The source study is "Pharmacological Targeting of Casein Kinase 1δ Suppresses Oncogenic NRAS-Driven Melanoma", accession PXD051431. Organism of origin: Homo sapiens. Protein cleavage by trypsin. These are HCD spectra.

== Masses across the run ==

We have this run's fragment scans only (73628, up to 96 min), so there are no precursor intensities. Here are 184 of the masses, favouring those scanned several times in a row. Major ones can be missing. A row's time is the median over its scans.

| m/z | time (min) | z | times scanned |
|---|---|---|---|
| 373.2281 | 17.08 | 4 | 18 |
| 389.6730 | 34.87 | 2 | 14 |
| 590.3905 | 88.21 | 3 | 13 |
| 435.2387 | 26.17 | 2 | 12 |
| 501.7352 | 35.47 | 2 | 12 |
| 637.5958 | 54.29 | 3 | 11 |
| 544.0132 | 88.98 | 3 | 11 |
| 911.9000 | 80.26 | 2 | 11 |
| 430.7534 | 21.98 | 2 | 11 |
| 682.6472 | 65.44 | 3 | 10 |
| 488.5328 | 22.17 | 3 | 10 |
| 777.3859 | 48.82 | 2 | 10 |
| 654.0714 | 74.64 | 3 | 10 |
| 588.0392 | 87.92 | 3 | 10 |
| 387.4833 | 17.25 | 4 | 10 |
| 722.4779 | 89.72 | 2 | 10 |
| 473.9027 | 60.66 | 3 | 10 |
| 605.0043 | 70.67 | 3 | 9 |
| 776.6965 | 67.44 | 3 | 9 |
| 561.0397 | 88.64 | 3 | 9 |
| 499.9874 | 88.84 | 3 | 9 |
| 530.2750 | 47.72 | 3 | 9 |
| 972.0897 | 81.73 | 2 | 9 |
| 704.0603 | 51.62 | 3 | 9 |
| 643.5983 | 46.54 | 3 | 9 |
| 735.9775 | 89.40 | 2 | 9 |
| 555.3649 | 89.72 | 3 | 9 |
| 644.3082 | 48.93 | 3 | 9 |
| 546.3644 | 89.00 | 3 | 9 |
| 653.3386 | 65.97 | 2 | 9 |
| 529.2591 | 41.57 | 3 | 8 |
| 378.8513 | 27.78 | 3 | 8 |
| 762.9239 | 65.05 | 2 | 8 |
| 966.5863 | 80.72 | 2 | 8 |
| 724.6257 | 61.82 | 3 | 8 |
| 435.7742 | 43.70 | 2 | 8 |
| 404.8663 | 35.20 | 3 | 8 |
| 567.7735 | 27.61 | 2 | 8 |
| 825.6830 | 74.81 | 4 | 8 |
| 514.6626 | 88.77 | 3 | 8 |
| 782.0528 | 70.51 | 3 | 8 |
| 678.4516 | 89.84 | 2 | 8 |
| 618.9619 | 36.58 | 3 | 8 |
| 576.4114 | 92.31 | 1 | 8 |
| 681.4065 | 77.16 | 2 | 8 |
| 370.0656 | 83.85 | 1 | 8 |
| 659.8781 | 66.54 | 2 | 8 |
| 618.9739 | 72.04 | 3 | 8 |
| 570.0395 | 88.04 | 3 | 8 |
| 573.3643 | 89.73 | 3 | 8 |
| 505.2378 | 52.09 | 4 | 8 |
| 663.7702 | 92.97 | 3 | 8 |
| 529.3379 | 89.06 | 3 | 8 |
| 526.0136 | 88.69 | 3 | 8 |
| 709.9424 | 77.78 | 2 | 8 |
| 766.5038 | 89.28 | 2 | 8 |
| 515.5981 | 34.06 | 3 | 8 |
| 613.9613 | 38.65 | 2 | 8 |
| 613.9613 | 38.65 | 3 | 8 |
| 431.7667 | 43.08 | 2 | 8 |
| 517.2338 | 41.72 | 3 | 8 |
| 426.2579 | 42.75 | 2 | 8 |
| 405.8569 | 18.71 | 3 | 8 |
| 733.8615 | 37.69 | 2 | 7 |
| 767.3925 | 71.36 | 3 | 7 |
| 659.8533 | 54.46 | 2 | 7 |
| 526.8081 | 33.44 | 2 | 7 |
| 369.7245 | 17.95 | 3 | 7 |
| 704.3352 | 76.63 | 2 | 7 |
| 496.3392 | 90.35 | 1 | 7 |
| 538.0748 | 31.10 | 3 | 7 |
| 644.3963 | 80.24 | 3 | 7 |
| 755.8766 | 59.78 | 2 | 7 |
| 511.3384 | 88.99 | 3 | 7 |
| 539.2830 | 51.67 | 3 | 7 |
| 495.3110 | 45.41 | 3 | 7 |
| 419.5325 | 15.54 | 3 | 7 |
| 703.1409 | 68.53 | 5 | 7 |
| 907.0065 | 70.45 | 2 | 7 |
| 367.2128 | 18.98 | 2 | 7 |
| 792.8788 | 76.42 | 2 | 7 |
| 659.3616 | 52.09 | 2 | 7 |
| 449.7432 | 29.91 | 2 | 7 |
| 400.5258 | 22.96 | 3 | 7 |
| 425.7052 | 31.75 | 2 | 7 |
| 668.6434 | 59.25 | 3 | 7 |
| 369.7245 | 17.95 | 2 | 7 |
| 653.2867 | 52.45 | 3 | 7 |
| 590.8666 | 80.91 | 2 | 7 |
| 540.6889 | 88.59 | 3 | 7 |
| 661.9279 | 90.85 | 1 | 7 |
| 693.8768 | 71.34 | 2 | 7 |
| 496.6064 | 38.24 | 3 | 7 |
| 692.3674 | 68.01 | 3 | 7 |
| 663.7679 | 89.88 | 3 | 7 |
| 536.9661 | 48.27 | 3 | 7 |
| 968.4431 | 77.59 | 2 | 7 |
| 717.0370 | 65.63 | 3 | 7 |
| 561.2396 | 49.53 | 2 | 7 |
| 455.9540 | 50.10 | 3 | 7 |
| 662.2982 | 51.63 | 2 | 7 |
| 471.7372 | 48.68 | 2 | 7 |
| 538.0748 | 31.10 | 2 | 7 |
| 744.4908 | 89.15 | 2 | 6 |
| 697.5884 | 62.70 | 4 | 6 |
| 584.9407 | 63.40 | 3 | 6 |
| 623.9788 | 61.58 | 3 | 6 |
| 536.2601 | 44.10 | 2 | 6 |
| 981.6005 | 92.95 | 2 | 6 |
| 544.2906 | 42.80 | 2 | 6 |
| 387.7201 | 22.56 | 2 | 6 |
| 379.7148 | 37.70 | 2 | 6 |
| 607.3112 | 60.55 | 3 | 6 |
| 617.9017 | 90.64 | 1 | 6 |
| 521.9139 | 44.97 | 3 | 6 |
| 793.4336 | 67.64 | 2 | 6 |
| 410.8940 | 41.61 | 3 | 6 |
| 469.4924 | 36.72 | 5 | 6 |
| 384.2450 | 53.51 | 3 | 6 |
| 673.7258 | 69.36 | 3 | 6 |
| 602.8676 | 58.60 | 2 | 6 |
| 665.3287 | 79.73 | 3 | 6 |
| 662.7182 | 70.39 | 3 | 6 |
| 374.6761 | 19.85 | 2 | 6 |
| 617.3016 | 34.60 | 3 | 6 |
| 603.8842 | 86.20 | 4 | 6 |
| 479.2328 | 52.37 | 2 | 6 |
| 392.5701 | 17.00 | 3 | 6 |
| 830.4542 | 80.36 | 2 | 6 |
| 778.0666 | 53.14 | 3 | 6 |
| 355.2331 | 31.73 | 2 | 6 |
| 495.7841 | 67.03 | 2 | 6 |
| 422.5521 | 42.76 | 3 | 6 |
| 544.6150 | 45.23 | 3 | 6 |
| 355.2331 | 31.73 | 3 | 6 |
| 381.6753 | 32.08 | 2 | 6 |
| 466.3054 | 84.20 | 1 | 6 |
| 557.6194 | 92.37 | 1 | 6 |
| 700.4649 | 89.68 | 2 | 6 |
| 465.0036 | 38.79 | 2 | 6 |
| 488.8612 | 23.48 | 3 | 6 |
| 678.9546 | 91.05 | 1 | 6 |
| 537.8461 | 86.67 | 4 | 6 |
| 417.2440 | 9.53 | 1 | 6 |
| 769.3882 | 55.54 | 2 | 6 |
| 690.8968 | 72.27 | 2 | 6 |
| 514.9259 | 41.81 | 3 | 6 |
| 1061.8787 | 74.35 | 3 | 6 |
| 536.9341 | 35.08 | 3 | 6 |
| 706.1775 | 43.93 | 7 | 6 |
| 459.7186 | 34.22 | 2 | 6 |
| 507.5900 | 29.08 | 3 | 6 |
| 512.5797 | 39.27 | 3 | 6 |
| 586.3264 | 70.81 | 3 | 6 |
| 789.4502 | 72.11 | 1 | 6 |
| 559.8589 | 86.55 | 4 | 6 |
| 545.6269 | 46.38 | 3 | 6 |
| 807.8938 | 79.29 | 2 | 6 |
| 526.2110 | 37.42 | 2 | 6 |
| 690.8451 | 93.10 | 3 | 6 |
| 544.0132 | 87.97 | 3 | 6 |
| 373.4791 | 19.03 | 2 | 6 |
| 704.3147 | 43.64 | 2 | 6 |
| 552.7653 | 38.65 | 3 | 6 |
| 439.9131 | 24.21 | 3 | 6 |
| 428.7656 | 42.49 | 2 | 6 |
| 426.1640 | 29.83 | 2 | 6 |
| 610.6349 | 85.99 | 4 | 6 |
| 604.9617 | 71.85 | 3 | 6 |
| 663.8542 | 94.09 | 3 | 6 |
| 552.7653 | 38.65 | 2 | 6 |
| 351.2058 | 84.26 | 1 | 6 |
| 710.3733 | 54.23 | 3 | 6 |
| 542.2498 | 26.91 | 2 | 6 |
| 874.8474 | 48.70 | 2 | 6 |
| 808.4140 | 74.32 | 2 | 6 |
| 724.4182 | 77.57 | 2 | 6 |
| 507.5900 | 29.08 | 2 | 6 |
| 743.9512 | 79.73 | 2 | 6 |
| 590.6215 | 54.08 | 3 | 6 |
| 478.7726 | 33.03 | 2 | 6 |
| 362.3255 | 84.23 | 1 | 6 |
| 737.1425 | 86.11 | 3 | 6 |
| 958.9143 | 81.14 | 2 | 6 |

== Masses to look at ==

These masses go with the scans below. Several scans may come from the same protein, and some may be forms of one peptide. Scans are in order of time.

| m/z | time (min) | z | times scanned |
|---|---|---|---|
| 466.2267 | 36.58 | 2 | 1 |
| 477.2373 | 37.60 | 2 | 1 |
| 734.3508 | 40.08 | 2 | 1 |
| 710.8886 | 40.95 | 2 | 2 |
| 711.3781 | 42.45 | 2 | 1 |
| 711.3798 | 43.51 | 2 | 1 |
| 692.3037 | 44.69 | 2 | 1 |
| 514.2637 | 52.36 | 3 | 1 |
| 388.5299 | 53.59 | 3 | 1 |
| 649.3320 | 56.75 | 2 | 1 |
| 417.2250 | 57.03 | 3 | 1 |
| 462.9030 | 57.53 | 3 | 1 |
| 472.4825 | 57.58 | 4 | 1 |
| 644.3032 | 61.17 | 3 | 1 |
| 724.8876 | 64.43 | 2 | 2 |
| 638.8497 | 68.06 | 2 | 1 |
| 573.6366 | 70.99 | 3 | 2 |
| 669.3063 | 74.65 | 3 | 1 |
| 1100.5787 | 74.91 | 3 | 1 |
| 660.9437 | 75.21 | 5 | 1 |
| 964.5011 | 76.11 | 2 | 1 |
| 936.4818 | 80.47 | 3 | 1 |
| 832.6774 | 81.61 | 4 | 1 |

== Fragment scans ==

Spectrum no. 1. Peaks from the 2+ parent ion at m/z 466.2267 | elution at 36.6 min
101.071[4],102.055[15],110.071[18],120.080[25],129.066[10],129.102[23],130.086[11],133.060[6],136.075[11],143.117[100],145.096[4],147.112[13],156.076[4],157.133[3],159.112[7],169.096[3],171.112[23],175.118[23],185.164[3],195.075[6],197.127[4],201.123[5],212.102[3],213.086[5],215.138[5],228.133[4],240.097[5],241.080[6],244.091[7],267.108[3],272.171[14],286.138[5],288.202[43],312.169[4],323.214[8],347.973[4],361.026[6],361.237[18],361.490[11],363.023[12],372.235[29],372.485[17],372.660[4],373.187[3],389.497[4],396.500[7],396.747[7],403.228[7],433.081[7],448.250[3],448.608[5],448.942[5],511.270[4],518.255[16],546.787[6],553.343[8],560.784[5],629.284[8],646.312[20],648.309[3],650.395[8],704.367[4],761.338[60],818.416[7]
Assignment: GLDQDDLR 99%
From: Unconventional myosin-VI (MYO6, Q9UM54)
Interpreted peaks: 143.117 = a2 | 761.338 = y6 | 288.202 = y2 | 175.118 = y1 | 171.112 = b2 | 646.312 = y5 | 518.255 = y4 | 629.284 = y5-NH3 | 403.228 = y3 | 244.091 = internal-DQ | 286.138 = b3 | 372.660 = y6-NH3++ | 101.071 = immonium Q

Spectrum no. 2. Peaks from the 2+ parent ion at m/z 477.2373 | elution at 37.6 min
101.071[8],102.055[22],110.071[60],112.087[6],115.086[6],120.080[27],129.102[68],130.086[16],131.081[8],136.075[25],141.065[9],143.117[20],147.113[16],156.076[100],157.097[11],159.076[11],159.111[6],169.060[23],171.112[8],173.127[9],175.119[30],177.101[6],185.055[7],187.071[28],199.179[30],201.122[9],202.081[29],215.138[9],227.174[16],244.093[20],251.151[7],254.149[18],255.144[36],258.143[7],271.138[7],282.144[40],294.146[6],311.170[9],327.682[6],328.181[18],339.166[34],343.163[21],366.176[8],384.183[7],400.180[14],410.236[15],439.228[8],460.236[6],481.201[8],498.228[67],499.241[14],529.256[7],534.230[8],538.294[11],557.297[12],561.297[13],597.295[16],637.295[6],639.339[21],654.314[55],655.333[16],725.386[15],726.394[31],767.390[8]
Assignment: EGLGVNEVH 99%
From: Unconventional myosin-VI (MYO6, Q9UM54)
Interpreted peaks: 156.076 = y1 | 129.102 = internal-GV-CO | 498.228 = y4 | 110.071 = immonium H | 654.314 = y6 | 282.144 = b3-H2O | 255.144 = y2 | 339.166 = b4-H2O | 187.071 = b2 | 169.060 = b2-H2O | 102.055 = a1 | 244.093 = internal-NE | 143.117 = internal-GL-CO | 597.295 = y5 | 400.180 = internal-GVNE | 159.076 = a2 | 157.097 = internal-GV | 481.201 = y4-NH3 | 366.176 = y3-H2O | 767.390 = y7 | 171.112 = internal-GL | 384.183 = y3 | 271.138 = internal-GVN | 637.295 = y6-NH3

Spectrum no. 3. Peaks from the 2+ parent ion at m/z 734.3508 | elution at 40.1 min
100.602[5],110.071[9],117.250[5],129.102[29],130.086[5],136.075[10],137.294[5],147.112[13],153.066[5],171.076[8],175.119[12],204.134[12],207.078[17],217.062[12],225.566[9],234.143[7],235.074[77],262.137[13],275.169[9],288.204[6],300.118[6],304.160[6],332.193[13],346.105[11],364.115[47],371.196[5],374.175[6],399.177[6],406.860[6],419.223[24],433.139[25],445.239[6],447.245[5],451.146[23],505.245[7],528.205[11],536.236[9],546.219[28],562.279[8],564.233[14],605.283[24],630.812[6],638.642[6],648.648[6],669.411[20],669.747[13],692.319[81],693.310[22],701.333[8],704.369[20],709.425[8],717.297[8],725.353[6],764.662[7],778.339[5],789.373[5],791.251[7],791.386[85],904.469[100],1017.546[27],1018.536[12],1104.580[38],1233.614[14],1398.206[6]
Assignment: M(ox)SQ(deam)SIIVSGESGAGK 99%
From: Unconventional myosin-VI (MYO6, Q9UM54)
Interpreted peaks: 904.469 = y10 | 791.386 = y9 | 692.319 = y8 | 235.074 = b2 | 364.115 = b3 | 1104.580 = y12 | 129.102 = y1-H2O | 546.219 = b5-H2O | 1017.546 = y11 | 433.139 = b4-H2O | 605.283 = y7 | 419.223 = y5 | 451.146 = b4 | 207.078 = a2 | 1233.614 = y13 | 564.233 = b5 | 332.193 = y4 | 147.112 = y1 | 204.134 = y2 | 217.062 = b2-H2O | 346.105 = b3-H2O | 275.169 = y3 | 536.236 = a5 | 171.076 = b2-CH4SO | 300.118 = b3-CH4SO | 725.353 = precursor-H2O++ | 130.086 = y1-NH3

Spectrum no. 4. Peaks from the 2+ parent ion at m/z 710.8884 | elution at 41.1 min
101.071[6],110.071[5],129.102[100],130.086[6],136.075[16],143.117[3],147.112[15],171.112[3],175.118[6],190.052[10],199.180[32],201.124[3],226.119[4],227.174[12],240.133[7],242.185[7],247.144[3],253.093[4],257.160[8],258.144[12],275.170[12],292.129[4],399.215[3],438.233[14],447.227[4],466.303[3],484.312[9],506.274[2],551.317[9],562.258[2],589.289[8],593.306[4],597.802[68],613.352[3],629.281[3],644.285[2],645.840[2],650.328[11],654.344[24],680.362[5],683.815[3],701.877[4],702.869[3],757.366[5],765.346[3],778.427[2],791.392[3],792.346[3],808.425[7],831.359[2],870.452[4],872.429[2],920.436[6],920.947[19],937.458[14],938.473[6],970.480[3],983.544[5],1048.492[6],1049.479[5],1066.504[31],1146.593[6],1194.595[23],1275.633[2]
Assignment: ILKEEQELYQK 99%
From: Unconventional myosin-VI (MYO6, Q9UM54)
Interpreted peaks: 129.102 = y1-H2O | 597.802 = y9++ | 199.180 = a2 | 1066.504 = y8 | 654.344 = y10++ | 1194.595 = y9 | 136.075 = immonium Y | 147.112 = y1 | 438.233 = y3 | 937.458 = y7 | 258.144 = y2-NH3 | 227.174 = b2 | 275.170 = y2 | 551.317 = y4 | 484.312 = b4 | 589.289 = y9-NH3++ | 257.160 = y2-H2O | 242.185 = internal-LK | 920.436 = y7-NH3 | 1048.492 = y8-H2O | 130.086 = y1-NH3 | 1146.593 = b9 | 101.071 = immonium Q | 983.544 = b8 | 680.362 = y5 | 1049.479 = y8-NH3 | 292.129 = internal-YQ | 701.877 = precursor-H2O++ | 870.452 = b7 | 613.352 = b5 | 791.392 = y6-NH3 | 466.303 = b4-H2O

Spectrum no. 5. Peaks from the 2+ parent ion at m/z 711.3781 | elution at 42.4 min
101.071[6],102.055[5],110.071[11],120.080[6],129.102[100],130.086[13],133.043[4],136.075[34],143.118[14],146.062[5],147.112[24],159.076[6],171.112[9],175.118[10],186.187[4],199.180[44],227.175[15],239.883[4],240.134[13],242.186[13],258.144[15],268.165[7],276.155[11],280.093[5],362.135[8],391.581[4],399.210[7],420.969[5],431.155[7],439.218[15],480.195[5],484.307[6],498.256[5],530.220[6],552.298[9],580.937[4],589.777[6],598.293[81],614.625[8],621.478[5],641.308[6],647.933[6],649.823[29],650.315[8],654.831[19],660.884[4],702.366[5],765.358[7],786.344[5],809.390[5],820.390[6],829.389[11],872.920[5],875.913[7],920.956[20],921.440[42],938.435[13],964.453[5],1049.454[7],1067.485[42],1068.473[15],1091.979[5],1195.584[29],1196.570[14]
Compared with scan 4, the neutral mass is about 0.98 Da heavier. Recurring here: scan 4's b2, b4 and y1. Shifted by that mass: scan 4's y2 to 276.155, y3 to 439.218, y4 to 552.298, y7 to 938.435, y8 to 1067.485.
Assignment: ILKEEQELYQ(deam)K 99%
From: Unconventional myosin-VI (MYO6, Q9UM54)
Interpreted peaks: 129.102 = y1-H2O | 598.293 = y9++ | 199.180 = a2 | 1067.485 = y8 | 136.075 = immonium Y | 1195.584 = y9 | 147.112 = y1 | 654.831 = y10++ | 227.175 = b2 | 439.218 = y3 | 258.144 = y2-H2O | 938.435 = y7 | 242.186 = internal-LK | 130.086 = y1-NH3 | 276.155 = y2 | 552.298 = y4 | 589.777 = y9-NH3++ | 101.071 = immonium Q | 484.307 = b4 | 702.366 = precursor-H2O++ | 809.390 = y6 | 102.055 = immonium E

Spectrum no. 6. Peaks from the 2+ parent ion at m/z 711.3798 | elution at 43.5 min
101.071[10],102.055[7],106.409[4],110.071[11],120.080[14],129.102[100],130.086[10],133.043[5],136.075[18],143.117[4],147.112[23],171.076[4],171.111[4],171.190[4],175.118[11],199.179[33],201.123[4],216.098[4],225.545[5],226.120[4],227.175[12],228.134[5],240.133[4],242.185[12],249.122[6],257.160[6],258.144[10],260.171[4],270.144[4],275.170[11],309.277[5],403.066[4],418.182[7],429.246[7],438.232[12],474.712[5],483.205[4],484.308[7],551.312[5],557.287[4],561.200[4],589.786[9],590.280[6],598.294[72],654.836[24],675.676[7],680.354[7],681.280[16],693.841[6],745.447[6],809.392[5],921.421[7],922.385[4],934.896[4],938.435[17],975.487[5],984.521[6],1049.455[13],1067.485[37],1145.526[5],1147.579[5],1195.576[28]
Same precursor as scan 5. A modification may sit on another residue here, which would move the fragments between the two sites. The peaks in common include scan 5's b4, y1, y6, y7, y8, y9, y9++ and y10++.
Assignment: ILKEEQ(deam)ELYQK 99%
From: Unconventional myosin-VI (MYO6, Q9UM54)
Interpreted peaks: 129.102 = y1-H2O | 598.294 = y9++ | 1067.485 = y8 | 199.179 = a2 | 1195.576 = y9 | 654.836 = y10++ | 147.112 = y1 | 136.075 = immonium Y | 938.435 = y7 | 1049.455 = y8-H2O | 438.232 = y3 | 242.185 = internal-LK | 227.175 = b2 | 275.170 = y2 | 130.086 = y1-NH3 | 101.071 = immonium Q | 258.144 = y2-NH3 | 589.786 = y9-NH3++ | 921.421 = y7-NH3 | 484.308 = b4 | 102.055 = immonium E | 680.354 = y5 | 984.521 = b8 | 257.160 = y2-H2O | 809.392 = y6 | 1147.579 = b9 | 551.312 = y4

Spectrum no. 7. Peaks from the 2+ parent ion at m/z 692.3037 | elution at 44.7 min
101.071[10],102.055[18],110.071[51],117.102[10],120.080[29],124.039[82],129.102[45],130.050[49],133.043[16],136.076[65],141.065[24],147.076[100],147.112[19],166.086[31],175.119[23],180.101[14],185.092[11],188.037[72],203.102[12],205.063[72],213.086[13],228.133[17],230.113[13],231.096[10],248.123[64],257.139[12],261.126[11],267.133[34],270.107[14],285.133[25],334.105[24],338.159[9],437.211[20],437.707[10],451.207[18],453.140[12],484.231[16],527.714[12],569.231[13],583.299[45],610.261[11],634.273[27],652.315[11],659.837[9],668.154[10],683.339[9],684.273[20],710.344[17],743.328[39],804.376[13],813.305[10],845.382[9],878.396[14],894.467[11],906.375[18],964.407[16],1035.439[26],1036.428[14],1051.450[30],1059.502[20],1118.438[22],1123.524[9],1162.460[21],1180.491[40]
Assignment: HFAGAVC(cam)YETTQ 99%
From: Unconventional myosin-VI (MYO6, Q9UM54)
Interpreted peaks: 147.076 = y1 | 136.076 = immonium Y | 248.123 = y2 | 110.071 = immonium H | 130.050 = y1-NH3 | 583.299 = b6 | 743.328 = b7 | 120.080 = immonium F | 1035.439 = b9 | 285.133 = b2 | 102.055 = immonium E | 228.133 = internal-GAV | 484.231 = b5 | 133.043 = immonium C(cam) | 230.113 = y2-H2O | 453.140 = internal-C(cam)YE | 257.139 = a2 | 610.261 = b11-H2O++ | 101.071 = immonium Q | 231.096 = y2-NH3 | 338.159 = b3-H2O

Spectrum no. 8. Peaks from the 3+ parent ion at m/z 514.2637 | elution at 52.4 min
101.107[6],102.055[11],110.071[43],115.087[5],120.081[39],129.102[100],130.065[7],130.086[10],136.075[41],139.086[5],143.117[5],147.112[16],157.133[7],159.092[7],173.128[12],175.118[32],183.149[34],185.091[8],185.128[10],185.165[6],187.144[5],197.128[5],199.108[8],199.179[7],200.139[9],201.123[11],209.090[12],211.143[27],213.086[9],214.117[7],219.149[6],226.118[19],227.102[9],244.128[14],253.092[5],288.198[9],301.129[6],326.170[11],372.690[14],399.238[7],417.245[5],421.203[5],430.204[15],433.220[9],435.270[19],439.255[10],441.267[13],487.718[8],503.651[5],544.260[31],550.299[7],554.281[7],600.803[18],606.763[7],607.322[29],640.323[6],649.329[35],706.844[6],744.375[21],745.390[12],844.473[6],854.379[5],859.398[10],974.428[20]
Assignment: KDPLLDDHGDFIR 99%
From: Unconventional myosin-VI (MYO6, Q9UM54)
Interpreted peaks: 110.071 = immonium H | 120.081 = immonium F | 649.329 = y11++ | 183.149 = internal-PL-CO | 175.118 = y1 | 544.260 = y9++ | 607.322 = y5 | 211.143 = internal-PL | 744.375 = y6 | 974.428 = y8 | 435.270 = y3 | 226.118 = b2-H2O | 600.803 = y10++ | 430.204 = y7++ | 244.128 = b2 | 372.690 = y6++ | 326.170 = internal-DPL | 859.398 = y7 | 439.255 = internal-DPLL | 433.220 = y11+++ | 288.198 = y2 | 227.102 = b2-NH3 | 213.086 = internal-DP | 487.718 = y8++ | 185.091 = internal-DP-CO | 550.299 = y4 | 554.281 = internal-PLLDD | 706.844 = y12++ | 101.107 = a1 | 640.323 = y11-H2O++ | 421.203 = y7-H2O++ | 253.092 = internal-DH

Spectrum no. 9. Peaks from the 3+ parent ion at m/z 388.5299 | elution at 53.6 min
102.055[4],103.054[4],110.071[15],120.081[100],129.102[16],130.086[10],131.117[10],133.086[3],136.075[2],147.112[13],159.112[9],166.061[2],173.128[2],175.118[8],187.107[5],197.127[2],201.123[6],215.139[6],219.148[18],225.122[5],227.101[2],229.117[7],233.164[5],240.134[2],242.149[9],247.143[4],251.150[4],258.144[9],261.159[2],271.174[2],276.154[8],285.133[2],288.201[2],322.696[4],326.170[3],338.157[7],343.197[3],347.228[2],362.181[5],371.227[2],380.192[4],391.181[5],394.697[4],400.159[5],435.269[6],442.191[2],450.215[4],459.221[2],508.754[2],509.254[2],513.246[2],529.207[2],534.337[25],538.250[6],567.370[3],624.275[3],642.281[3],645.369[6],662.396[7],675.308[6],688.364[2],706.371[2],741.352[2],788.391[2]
Assignment: FVEIHFN(deam)EK 99%
From: Unconventional myosin-VI (MYO6, Q9UM54)
Interpreted peaks: 120.081 = immonium F | 219.148 = a2 | 129.102 = y1-H2O | 110.071 = immonium H | 147.112 = y1 | 130.086 = y1-NH3 | 258.144 = y2-H2O | 276.154 = y2 | 229.117 = internal-VE | 338.157 = y5++ | 201.123 = internal-VE-CO | 538.250 = y4 | 675.308 = y5 | 400.159 = internal-HFN(deam) | 391.181 = y3 | 362.181 = internal-EIH-H2O | 450.215 = y7-H2O++ | 380.192 = internal-EIH | 247.143 = b2 | 251.150 = internal-IH | 102.055 = immonium E | 394.697 = y6++ | 788.391 = y6 | 285.133 = internal-HF | 513.246 = internal-IHFN(deam) | 509.254 = y8++ isotope | 508.754 = y8++ | 459.221 = y7++

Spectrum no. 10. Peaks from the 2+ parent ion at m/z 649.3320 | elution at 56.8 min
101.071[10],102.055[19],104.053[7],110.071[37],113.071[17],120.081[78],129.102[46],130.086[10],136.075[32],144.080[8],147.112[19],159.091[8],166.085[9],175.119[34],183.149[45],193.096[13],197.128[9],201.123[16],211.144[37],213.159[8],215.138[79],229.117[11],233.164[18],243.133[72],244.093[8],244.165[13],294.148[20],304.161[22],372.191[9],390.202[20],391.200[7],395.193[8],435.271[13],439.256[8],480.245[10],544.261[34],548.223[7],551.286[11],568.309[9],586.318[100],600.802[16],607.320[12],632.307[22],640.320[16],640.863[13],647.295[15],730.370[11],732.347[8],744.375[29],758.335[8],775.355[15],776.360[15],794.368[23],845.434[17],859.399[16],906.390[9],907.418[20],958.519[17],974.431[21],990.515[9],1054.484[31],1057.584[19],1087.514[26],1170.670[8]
Against scan 8, the neutral mass is about 243.12 Da lighter. Shared peaks include that scan's y1, y3, y5, y6, y7, y8, y9++ and y10++.
Assignment: PLLDDHGDFIR 99%
From: Unconventional myosin-VI (MYO6, Q9UM54)
Interpreted peaks: 120.081 = immonium F | 183.149 = a2 | 211.144 = b2 | 110.071 = immonium H | 544.261 = y9++ | 175.119 = y1 | 744.375 = y6 | 1087.514 = y9 | 304.161 = y5++ | 974.431 = y8 | 859.399 = y7 | 600.802 = y10++ | 640.320 = precursor-H2O++ | 435.271 = y3 | 607.320 = y5 | 439.256 = b4

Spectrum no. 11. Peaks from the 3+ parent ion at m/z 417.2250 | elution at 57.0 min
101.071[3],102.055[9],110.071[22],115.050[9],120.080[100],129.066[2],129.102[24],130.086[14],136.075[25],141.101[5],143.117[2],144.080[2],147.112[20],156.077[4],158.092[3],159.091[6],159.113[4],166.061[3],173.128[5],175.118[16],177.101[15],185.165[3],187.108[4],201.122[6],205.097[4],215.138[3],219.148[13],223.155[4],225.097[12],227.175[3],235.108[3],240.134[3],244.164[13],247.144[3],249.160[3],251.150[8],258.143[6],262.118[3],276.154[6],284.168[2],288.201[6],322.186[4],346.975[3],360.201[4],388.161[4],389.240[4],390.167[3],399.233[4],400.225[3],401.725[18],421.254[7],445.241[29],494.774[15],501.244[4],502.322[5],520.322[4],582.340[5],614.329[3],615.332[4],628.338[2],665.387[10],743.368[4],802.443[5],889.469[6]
Assignment: GGFVSHYLLEK 99%
From: Unconventional myosin-VI (MYO6, Q9UM54)
Interpreted peaks: 120.080 = immonium F | 445.241 = y7++ | 136.075 = immonium Y | 129.102 = y1-H2O | 110.071 = immonium H | 147.112 = y1 | 401.725 = y6++ | 494.774 = y8++ | 177.101 = internal-GF-CO | 130.086 = y1-NH3 | 219.148 = internal-FV-CO | 225.097 = internal-SH | 665.387 = y5 | 115.050 = b2 | 102.055 = immonium E | 889.469 = y7 | 258.143 = y2-H2O | 276.154 = y2 | 802.443 = y6 | 502.322 = y4 | 187.108 = internal-VS | 159.113 = internal-VS-CO | 205.097 = internal-GF | 389.240 = y3 | 501.244 = internal-SHYL | 388.161 = internal-SHY | 247.144 = internal-FV | 227.175 = internal-LL | 262.118 = b3

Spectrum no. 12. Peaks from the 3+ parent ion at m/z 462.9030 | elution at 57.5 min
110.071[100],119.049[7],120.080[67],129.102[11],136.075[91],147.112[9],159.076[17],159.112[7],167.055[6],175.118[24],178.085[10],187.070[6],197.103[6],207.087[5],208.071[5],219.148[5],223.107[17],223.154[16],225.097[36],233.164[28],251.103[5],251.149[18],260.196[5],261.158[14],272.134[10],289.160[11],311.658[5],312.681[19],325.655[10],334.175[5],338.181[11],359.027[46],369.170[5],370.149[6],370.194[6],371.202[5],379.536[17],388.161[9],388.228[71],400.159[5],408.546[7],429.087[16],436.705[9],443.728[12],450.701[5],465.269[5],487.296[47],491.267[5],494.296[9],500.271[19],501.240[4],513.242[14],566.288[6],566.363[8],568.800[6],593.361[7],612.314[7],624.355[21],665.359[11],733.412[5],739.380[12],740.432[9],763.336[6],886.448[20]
Assignment: YSHLFDHVVNR 99%
From: Unconventional myosin-VI (MYO6, Q9UM54)
Interpreted peaks: 110.071 = immonium H | 136.075 = immonium Y | 388.228 = y3 | 120.080 = immonium F | 487.296 = y4 | 225.097 = internal-SH | 233.164 = internal-LF-CO | 175.118 = y1 | 624.355 = y5 | 886.448 = y7 | 312.681 = y5++ | 500.271 = y8++ | 251.149 = internal-HL | 223.107 = a2 | 379.536 = y9+++ | 223.154 = internal-HL-CO | 261.158 = internal-LF | 513.242 = internal-HLFD | 443.728 = y7++ | 739.380 = y6 | 289.160 = y2 | 338.181 = internal-SHL | 272.134 = y2-NH3 | 388.161 = b3 | 408.546 = y10+++ | 612.314 = y10++ | 763.336 = b6 | 370.194 = y6++ | 370.149 = b3-H2O | 197.103 = internal-SH-CO | 568.800 = y9++ | 450.701 = b7++ | 371.202 = y3-NH3 | 400.159 = internal-FDH | 491.267 = y8-H2O++ | 207.087 = internal-SH-H2O | 251.103 = b2 | 501.240 = b4

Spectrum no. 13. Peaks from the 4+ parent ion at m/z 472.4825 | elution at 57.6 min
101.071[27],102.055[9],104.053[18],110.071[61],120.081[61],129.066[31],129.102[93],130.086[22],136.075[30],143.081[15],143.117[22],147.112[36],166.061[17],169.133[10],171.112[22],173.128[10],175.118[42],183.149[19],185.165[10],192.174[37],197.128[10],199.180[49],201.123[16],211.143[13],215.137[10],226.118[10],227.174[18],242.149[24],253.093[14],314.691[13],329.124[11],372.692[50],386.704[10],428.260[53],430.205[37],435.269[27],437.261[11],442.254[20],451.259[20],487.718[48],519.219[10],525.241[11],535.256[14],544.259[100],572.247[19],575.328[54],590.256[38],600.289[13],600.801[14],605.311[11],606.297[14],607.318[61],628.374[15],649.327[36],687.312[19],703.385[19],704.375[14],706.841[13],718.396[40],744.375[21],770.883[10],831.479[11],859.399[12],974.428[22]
Compared with scan 8, the neutral mass is about 346.13 Da heavier. The peaks in common include that scan's y7, y7++, y8, y8++, y9++, y10++, y11++ and y12++. Moved by the same mass: scan 8's b2 to 590.256 (b6 here).
Assignment: AGSMKDPLLDDHGDFIR 99%
From: Unconventional myosin-VI (MYO6, Q9UM54)
Interpreted peaks: 544.259 = y9++ | 110.071 = immonium H | 120.081 = immonium F | 607.318 = y5 | 372.692 = y6++ | 199.180 = internal-LL-CO | 487.718 = y8++ | 175.118 = y1 | 590.256 = b6 | 430.205 = y7++ | 649.327 = y11++ | 129.066 = b2 | 101.071 = a2 | 435.269 = y3 | 974.428 = y8 | 744.375 = y6 | 687.312 = b7 | 183.149 = internal-PL-CO | 572.247 = b6-H2O | 227.174 = internal-LL | 104.053 = immonium M | 253.093 = internal-DH | 535.256 = y9-H2O++ | 600.801 = y10++ | 211.143 = internal-PL | 706.841 = y12++ | 859.399 = y7 | 329.124 = b4-H2O | 770.883 = y13++

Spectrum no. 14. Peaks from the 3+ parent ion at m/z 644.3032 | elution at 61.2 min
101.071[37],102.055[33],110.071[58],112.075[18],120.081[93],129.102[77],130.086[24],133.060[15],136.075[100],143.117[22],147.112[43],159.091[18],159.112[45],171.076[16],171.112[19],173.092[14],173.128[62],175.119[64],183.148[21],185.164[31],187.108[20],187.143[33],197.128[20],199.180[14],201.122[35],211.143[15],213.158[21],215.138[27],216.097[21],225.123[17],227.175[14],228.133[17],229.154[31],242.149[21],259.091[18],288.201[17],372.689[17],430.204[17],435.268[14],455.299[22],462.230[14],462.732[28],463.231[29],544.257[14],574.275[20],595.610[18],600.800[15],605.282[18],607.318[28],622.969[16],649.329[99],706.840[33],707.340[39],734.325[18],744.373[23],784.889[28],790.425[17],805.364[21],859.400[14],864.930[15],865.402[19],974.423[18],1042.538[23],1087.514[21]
Compared with scan 13, the neutral mass is about 43.99 Da heavier. The peaks in common include that scan's y6++, y7, y7++, y8, y9++, y10++, y11++ and y12++.
Assignment: AGSM(ox)K(fo)DPLLDDHGDFIR 80%; alternatively (fo)-AGSM(ox)KDPLLDDHGDFIR 10%
From: Unconventional myosin-VI (MYO6, Q9UM54)
Interpreted peaks for the first candidate: 649.329 = y11++ | 120.081 = immonium F | 175.119 = y1 | 110.071 = immonium H | 707.340 = y12++ isotope | 101.071 = a2 | 706.840 = y12++ | 607.318 = y5 | 784.889 = y13++ | 744.373 = y6 | 216.097 = b3 | 1087.514 = y9 | 974.423 = y8 | 430.204 = y7++ | 372.689 = y6++ | 288.201 = y2 | 622.969 = precursor-CH4SO+++ | 600.800 = y10++ | 859.400 = y7 | 544.257 = y9++ | 435.268 = y3

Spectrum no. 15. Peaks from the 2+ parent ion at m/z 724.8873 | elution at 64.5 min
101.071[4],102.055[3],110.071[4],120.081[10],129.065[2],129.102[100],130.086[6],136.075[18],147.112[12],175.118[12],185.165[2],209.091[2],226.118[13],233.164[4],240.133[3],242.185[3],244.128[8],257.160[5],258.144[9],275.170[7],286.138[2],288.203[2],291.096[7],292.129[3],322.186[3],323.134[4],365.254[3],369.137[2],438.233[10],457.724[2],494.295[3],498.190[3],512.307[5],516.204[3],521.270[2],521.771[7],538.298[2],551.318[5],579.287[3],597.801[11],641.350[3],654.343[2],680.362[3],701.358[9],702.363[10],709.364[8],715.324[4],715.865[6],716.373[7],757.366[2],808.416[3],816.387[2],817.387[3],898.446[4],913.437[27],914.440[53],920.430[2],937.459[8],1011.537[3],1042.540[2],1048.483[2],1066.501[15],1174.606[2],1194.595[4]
Relative to scan 4, the neutral mass is about 28.00 Da heavier. Shared peaks include scan 4's y3, y4, y5, y7, y8, y9, y9++ and y10++. Moved by the same mass: that scan's b4 to 512.307, b5 to 641.350, b7 to 898.446, b8 to 1011.537.
Assignment: (fo)-ILKEEQELYQK 90%
From: Unconventional myosin-VI (MYO6, Q9UM54)
Interpreted peaks: 129.102 = y1-H2O | 136.075 = immonium Y | 1066.501 = y8 | 147.112 = y1 | 597.801 = y9++ | 438.233 = y3 | 258.144 = y2-NH3 | 937.459 = y7 | 275.170 = y2 | 716.373 = precursor-NH3++ | 130.086 = y1-NH3 | 257.160 = y2-H2O | 512.307 = b4 | 551.318 = y4 | 1194.595 = y9 | 101.071 = immonium Q | 898.446 = b7 | 808.416 = y6 | 579.287 = b9-NH3++ | 1011.537 = b8 | 680.362 = y5 | 494.295 = b4-H2O | 365.254 = b3-H2O | 641.350 = b5 | 102.055 = immonium E | 1048.483 = y8-H2O | 920.430 = y7-NH3 | 654.343 = y10++

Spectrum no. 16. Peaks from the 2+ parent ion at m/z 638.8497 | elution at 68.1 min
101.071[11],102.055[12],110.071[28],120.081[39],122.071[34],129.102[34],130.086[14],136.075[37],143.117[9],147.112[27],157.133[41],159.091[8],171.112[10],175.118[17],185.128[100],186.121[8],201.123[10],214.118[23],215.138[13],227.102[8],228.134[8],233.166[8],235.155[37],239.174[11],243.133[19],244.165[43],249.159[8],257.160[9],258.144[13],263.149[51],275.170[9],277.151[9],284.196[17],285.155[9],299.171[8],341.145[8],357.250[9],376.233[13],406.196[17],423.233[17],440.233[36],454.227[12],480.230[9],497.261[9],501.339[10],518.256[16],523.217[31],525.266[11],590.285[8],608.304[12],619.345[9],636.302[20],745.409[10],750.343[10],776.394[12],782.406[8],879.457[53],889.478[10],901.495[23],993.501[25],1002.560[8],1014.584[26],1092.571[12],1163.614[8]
Assignment: IAVNPYFDIPK 99%
From: Unconventional myosin-VI (MYO6, Q9UM54)
Interpreted peaks: 185.128 = b2 | 879.457 = y7 | 244.165 = y2 | 157.133 = a2 | 120.081 = immonium F | 136.075 = immonium Y | 440.233 = y7++ | 129.102 = y1-H2O | 523.217 = internal-PYFD | 147.112 = y1 | 993.501 = y8 | 214.118 = internal-VN | 636.302 = internal-PYFDI | 284.196 = b3 | 130.086 = y1-NH3 | 1092.571 = y9 | 171.112 = internal-AV | 143.117 = internal-AV-CO | 285.155 = internal-AVN | 619.345 = y5 | 357.250 = y3 | 1163.614 = y10 | 782.406 = y6

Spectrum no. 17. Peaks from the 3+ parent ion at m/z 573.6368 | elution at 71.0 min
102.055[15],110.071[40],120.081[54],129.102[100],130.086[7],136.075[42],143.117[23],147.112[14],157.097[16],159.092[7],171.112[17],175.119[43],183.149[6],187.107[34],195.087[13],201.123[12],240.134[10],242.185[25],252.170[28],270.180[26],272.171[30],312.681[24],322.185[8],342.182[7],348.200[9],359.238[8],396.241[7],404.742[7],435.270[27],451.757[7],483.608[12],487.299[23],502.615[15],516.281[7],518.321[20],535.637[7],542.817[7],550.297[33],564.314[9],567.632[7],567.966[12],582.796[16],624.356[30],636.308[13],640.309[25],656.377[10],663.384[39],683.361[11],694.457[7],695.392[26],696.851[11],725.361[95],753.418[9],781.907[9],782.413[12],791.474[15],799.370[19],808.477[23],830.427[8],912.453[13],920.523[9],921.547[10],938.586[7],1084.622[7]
Assignment: (fo)-KIGLDDEEKLDLFR 85%
From: Unconventional myosin-VI (MYO6, Q9UM54)
Interpreted peaks: 129.102 = a1 | 725.361 = y12++ | 120.081 = immonium F | 175.119 = y1 | 663.384 = y5 | 550.297 = y4 | 252.170 = b2-H2O | 435.270 = y3 | 270.180 = b2 | 640.309 = y10++ | 242.185 = a2 | 143.117 = internal-IG-CO | 171.112 = internal-IG | 157.097 = b1 | 582.796 = y9++ | 791.474 = y6 | 102.055 = immonium E | 782.413 = y13++ isotope | 567.966 = precursor-H2O+++ isotope | 696.851 = y11++ | 781.907 = y13++ | 920.523 = y7 | 322.185 = y2 | 567.632 = precursor-H2O+++ | 396.241 = y6++ | 516.281 = y8-H2O++ | 451.757 = y7-H2O++

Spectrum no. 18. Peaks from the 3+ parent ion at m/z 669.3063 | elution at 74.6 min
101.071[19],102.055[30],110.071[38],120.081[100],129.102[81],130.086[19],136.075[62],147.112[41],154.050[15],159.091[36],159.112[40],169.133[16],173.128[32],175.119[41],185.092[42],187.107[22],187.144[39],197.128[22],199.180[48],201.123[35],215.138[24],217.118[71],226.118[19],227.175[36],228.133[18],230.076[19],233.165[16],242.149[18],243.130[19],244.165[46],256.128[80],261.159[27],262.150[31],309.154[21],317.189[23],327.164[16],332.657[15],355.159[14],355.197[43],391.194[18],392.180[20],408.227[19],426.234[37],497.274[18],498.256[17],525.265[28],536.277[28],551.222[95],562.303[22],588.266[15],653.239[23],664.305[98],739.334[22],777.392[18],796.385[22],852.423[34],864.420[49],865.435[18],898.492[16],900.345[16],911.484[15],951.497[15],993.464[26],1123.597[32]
Assignment: NN(deam)DALHM(ox)SLESLIC(cam)ESR 50%; alternatively N(deam)NDALHM(ox)SLESLIC(cam)ESR 45%
From: Unconventional myosin-VI (MYO6, Q9UM54)
Interpreted peaks for the first candidate: 664.305 = y5 | 551.222 = y4 | 864.420 = y7 | 175.119 = y1 | 110.071 = immonium H | 262.150 = y2 | 102.055 = immonium E | 993.464 = y8 | 739.334 = y12++ | 230.076 = b2 | 777.392 = y6 | 391.194 = y3 | 900.345 = b8 | 332.657 = y5++

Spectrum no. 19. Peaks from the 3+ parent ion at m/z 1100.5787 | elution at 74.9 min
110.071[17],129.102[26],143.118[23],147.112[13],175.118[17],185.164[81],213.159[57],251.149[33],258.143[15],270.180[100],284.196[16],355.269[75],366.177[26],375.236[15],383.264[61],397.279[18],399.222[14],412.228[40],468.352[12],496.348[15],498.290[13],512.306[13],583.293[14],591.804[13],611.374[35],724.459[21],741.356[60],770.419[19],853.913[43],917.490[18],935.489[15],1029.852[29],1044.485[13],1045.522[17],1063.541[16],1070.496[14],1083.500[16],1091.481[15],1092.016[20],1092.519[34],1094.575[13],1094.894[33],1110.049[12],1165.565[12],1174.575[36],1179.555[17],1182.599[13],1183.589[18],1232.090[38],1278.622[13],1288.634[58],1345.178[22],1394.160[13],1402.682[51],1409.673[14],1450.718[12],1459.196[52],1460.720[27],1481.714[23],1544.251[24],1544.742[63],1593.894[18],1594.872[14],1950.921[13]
Assignment: LVGILDILDEENRLPQPSDQHFTSAVHQK 99%
From: Unconventional myosin-VI (MYO6, Q9UM54)
Interpreted peaks: 270.180 = b3 | 185.164 = a2 | 355.269 = a4 | 383.264 = b4 | 741.356 = y13++ | 1288.634 = y22++ | 213.159 = b2 | 1402.682 = y24++ | 853.913 = y15++ | 412.228 = y3 | 1232.090 = y21++ | 1174.575 = y20++ | 611.374 = b6 | 1094.894 = precursor-NH3+++ | 1029.852 = y27+++ | 129.102 = y1-H2O | 1481.714 = y13 | 1345.178 = y23++ | 724.459 = b7 | 770.419 = y7 | 917.490 = y8 | 1183.589 = b21-NH3++ | 1593.894 = b14 | 1045.522 = y18++ | 110.071 = immonium H | 284.196 = internal-GIL | 496.348 = b5 | 258.143 = y2-NH3 | 399.222 = internal-GILD | 583.293 = y10-NH3++ | 1182.599 = y10 | 1094.575 = precursor-H2O+++ | 591.804 = y10++ | 147.112 = y1 | 1394.160 = y24-NH3++ | 1450.718 = y25-NH3++ | 468.352 = a5 | 1110.049 = y19++ | 1165.565 = y10-NH3

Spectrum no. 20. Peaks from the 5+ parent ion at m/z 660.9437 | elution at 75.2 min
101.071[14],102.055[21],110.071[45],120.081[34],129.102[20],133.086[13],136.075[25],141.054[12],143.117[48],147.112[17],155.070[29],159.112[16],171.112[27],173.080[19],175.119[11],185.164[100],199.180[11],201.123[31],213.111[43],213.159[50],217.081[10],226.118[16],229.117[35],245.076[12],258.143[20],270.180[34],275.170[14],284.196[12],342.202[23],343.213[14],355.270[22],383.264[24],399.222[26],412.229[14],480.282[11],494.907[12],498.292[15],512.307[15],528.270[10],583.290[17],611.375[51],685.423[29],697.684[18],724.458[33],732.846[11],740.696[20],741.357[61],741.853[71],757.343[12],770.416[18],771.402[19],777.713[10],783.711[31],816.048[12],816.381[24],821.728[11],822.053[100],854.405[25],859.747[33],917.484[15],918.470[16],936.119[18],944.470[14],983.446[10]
Assignment: LVGILDILDEENRLPQ(deam)PSDQHFTSAVHQK 40%; alternatively LVGILDILDEENRLPQPSDQ(deam)HFTSAVHQK 35%; alternatively LVGILDILDEENRLPQPSDQHFTSAVHQK with an M+1 precursor 10%
From: Unconventional myosin-VI (MYO6, Q9UM54), if the peptide is right
Interpreted peaks for the first candidate: 822.053 = y21+++ | 185.164 = a2 | 741.853 = y13++ isotope | 741.357 = y13++ | 611.375 = b6 | 213.159 = b2 | 143.117 = internal-GI-CO | 110.071 = immonium H | 229.117 = internal-LD | 120.081 = immonium F | 270.180 = b3 | 859.747 = y22+++ | 724.458 = b7 | 783.711 = y20+++ | 201.123 = internal-LD-CO | 171.112 = internal-GI | 399.222 = internal-GILD | 854.405 = y15++ | 383.264 = b4 | 342.202 = internal-ILD | 355.270 = a4 | 102.055 = immonium E | 740.696 = y19+++ | 129.102 = y1-H2O | 258.143 = y2-NH3 | 697.684 = y18+++ | 770.416 = y7 | 147.112 = y1 | 583.290 = y10-NH3++ | 917.484 = y8 | 275.170 = y2 | 101.071 = immonium Q | 412.229 = y3 | 284.196 = internal-GIL | 245.076 = internal-DE | 732.846 = y13-NH3++ | 217.081 = internal-DE-CO

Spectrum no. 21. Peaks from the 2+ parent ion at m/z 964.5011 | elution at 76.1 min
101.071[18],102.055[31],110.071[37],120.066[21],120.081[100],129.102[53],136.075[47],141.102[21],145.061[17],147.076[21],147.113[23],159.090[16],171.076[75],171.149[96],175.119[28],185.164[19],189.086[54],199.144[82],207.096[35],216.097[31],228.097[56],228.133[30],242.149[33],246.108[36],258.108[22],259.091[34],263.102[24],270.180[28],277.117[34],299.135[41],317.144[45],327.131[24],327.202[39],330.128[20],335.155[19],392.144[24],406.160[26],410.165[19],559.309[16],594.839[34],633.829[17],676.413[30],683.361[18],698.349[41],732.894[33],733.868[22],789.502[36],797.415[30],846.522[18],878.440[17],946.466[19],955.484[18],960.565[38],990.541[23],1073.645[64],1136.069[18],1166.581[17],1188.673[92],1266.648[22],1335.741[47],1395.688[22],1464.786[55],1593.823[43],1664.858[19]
Assignment: VVAGVLHLGNIDFEEAGST 90%
From: Unconventional myosin-VI (MYO6, Q9UM54)
Interpreted peaks: 120.081 = immonium F | 171.149 = a2 | 1188.673 = b12 | 199.144 = b2 | 1073.645 = b11 | 1464.786 = b14 | 189.086 = y2-H2O | 1335.741 = b13 | 317.144 = y4-H2O | 1593.823 = b15 | 327.202 = b4 | 960.565 = b10 | 110.071 = immonium H | 246.108 = y3-H2O | 789.502 = b8 | 207.096 = y2 | 259.091 = internal-EE | 594.839 = b12++ | 277.117 = internal-FE | 732.894 = b14++ | 102.055 = y1-H2O | 216.097 = internal-AGS | 228.133 = internal-NI | 676.413 = b7 | 797.415 = b15++ | 270.180 = b3 | 406.160 = internal-FEE | 392.144 = internal-DFE | 263.102 = internal-DF | 258.108 = internal-EAG | 120.066 = y1 | 330.128 = internal-EEA | 1664.858 = b16 | 335.155 = y4 | 955.484 = precursor-H2O++ | 846.522 = b9 | 145.061 = internal-GS

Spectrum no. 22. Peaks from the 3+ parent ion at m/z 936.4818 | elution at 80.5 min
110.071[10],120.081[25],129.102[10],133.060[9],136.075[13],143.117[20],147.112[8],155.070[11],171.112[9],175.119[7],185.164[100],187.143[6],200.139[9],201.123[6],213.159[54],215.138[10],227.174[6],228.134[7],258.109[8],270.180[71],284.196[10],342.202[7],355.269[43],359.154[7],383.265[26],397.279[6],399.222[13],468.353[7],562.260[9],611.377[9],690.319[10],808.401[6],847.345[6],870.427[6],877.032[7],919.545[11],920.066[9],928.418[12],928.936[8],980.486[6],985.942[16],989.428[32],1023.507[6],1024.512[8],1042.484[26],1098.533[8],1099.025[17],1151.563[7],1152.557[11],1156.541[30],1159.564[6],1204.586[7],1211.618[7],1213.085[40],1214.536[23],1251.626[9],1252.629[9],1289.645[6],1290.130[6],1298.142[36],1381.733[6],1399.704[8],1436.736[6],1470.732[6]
Against scan 19, this peptide measures about 492.29 Da lighter. Recurring here: that scan's b2, b3, b4 and b6. Moved by the same mass, divided by the ion's charge: scan 19's y10 to 690.319 (y6 here), y13 to 989.428 (y9 here), y21++ to 985.942 (y17++ here), y22++ to 1042.484 (y18++ here), y23++ to 1099.025 (y19++ here).
Assignment: LVGILDILDEENRLPQPSDQHFTSA 99%
From: Unconventional myosin-VI (MYO6, Q9UM54)
Interpreted peaks: 185.164 = a2 | 270.180 = b3 | 213.159 = b2 | 355.269 = a4 | 1213.085 = y21++ | 1298.142 = y23++ | 989.428 = y9 | 1156.541 = y20++ | 1042.484 = y18++ | 383.265 = b4 | 120.081 = immonium F | 1214.536 = y11 | 143.117 = internal-GI-CO | 1099.025 = y19++ | 985.942 = y17++ | 399.222 = internal-GILD | 110.071 = immonium H | 284.196 = internal-GIL | 690.319 = y6 | 611.377 = b6 | 562.260 = y5 | 171.112 = internal-GI | 342.202 = internal-ILD | 227.174 = internal-IL

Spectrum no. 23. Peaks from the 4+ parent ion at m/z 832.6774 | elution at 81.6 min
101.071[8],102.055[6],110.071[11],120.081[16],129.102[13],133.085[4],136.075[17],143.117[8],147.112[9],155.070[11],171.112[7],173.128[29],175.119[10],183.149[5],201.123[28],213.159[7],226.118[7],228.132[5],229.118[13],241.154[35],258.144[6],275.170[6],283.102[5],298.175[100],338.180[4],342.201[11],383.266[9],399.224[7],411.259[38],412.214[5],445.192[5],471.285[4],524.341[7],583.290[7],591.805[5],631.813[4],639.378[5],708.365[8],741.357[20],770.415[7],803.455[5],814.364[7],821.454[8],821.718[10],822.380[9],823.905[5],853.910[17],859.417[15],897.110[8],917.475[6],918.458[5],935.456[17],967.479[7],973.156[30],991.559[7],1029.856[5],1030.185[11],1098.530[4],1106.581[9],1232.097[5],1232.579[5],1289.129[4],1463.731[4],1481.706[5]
Against scan 19, the neutral mass is about 27.97 Da heavier. Shared peaks include that scan's y7, y8, y10++, y13, y13++, y15++, y21++ and y27+++.
Assignment: (fo)-LVGILDILDEENRLPQPSDQHFTSAVHQK 90%
From: Unconventional myosin-VI (MYO6, Q9UM54)
Interpreted peaks: 298.175 = b3 | 411.259 = b4 | 241.154 = b2 | 973.156 = y25+++ | 201.123 = internal-LD-CO | 741.357 = y13++ | 935.456 = y24+++ | 853.910 = y15++ | 120.081 = immonium F | 859.417 = y22+++ | 229.118 = internal-LD | 129.102 = y1-H2O | 1030.185 = y27+++ isotope | 110.071 = immonium H | 342.201 = internal-ILD | 821.718 = y21+++ | 147.112 = y1 | 383.266 = a4 | 897.110 = y23+++ | 101.071 = immonium Q | 143.117 = internal-GI-CO | 583.290 = y10-NH3++ | 213.159 = a2 | 171.112 = internal-GI | 770.415 = y7 | 399.224 = internal-GILD | 226.118 = internal-PQ | 524.341 = b5 | 917.475 = y8 | 275.170 = y2 | 102.055 = immonium E | 258.144 = y2-NH3 | 639.378 = b6 | 591.805 = y10++ | 1029.856 = y27+++ | 1481.706 = y13 | 1232.097 = y21++

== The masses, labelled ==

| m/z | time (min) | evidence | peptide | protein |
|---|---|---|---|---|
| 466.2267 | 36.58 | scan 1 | GLDQDDLR | MYO6 |
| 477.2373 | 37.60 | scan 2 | EGLGVNEVH | MYO6 |
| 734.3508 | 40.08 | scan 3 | M(ox)SQ(deam)SIIVSGESGAGK | MYO6 |
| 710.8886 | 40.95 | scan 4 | ILKEEQELYQK | MYO6 |
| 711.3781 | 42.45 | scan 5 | ILKEEQELYQ(deam)K | MYO6 |
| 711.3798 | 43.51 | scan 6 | ILKEEQ(deam)ELYQK | MYO6 |
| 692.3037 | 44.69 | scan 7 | HFAGAVC(cam)YETTQ | MYO6 |
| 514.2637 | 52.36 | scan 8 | KDPLLDDHGDFIR | MYO6 |
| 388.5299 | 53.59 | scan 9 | FVEIHFN(deam)EK | MYO6 |
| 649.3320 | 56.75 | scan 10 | PLLDDHGDFIR | MYO6 |
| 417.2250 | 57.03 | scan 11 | GGFVSHYLLEK | MYO6 |
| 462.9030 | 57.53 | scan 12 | YSHLFDHVVNR | MYO6 |
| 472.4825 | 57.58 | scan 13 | AGSMKDPLLDDHGDFIR | MYO6 |
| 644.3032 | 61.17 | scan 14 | AGSM(ox)K(fo)DPLLDDHGDFIR (site uncertain) | MYO6 |
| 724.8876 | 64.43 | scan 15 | (fo)-ILKEEQELYQK | MYO6 |
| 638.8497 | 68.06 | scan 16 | IAVNPYFDIPK | MYO6 |
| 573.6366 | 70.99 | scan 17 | (fo)-KIGLDDEEKLDLFR | MYO6 |
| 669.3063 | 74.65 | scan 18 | NN(deam)DALHM(ox)SLESLIC(cam)ESR (site uncertain) | MYO6 |
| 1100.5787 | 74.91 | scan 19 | LVGILDILDEENRLPQPSDQHFTSAVHQK | MYO6 |
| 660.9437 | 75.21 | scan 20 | LVGILDILDEENRLPQ(deam)PSDQHFTSAVHQK (only a guess) | MYO6, if the peptide is right |
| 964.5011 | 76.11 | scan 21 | VVAGVLHLGNIDFEEAGST | MYO6 |
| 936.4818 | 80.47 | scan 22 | LVGILDILDEENRLPQPSDQHFTSA | MYO6 |
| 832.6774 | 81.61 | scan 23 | (fo)-LVGILDILDEENRLPQPSDQHFTSAVHQK | MYO6 |

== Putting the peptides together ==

- Scans 1, 2, 3, 4, 5, 6, 7, 8, 9, 10, 11, 12, 13, 14, 15, 16, 17, 18, 19, 21, 22 and 23: 17 peptides of Unconventional myosin-VI (MYO6, Q9UM54). These scans cover residues 95-105, 143-157, 209-217, 222-232, 303-319, 326-358, 380-387, 428-438, 488-507, 522-550, 581-592 and 597-613 of its 1294 residues. Scan 20 may belong here too.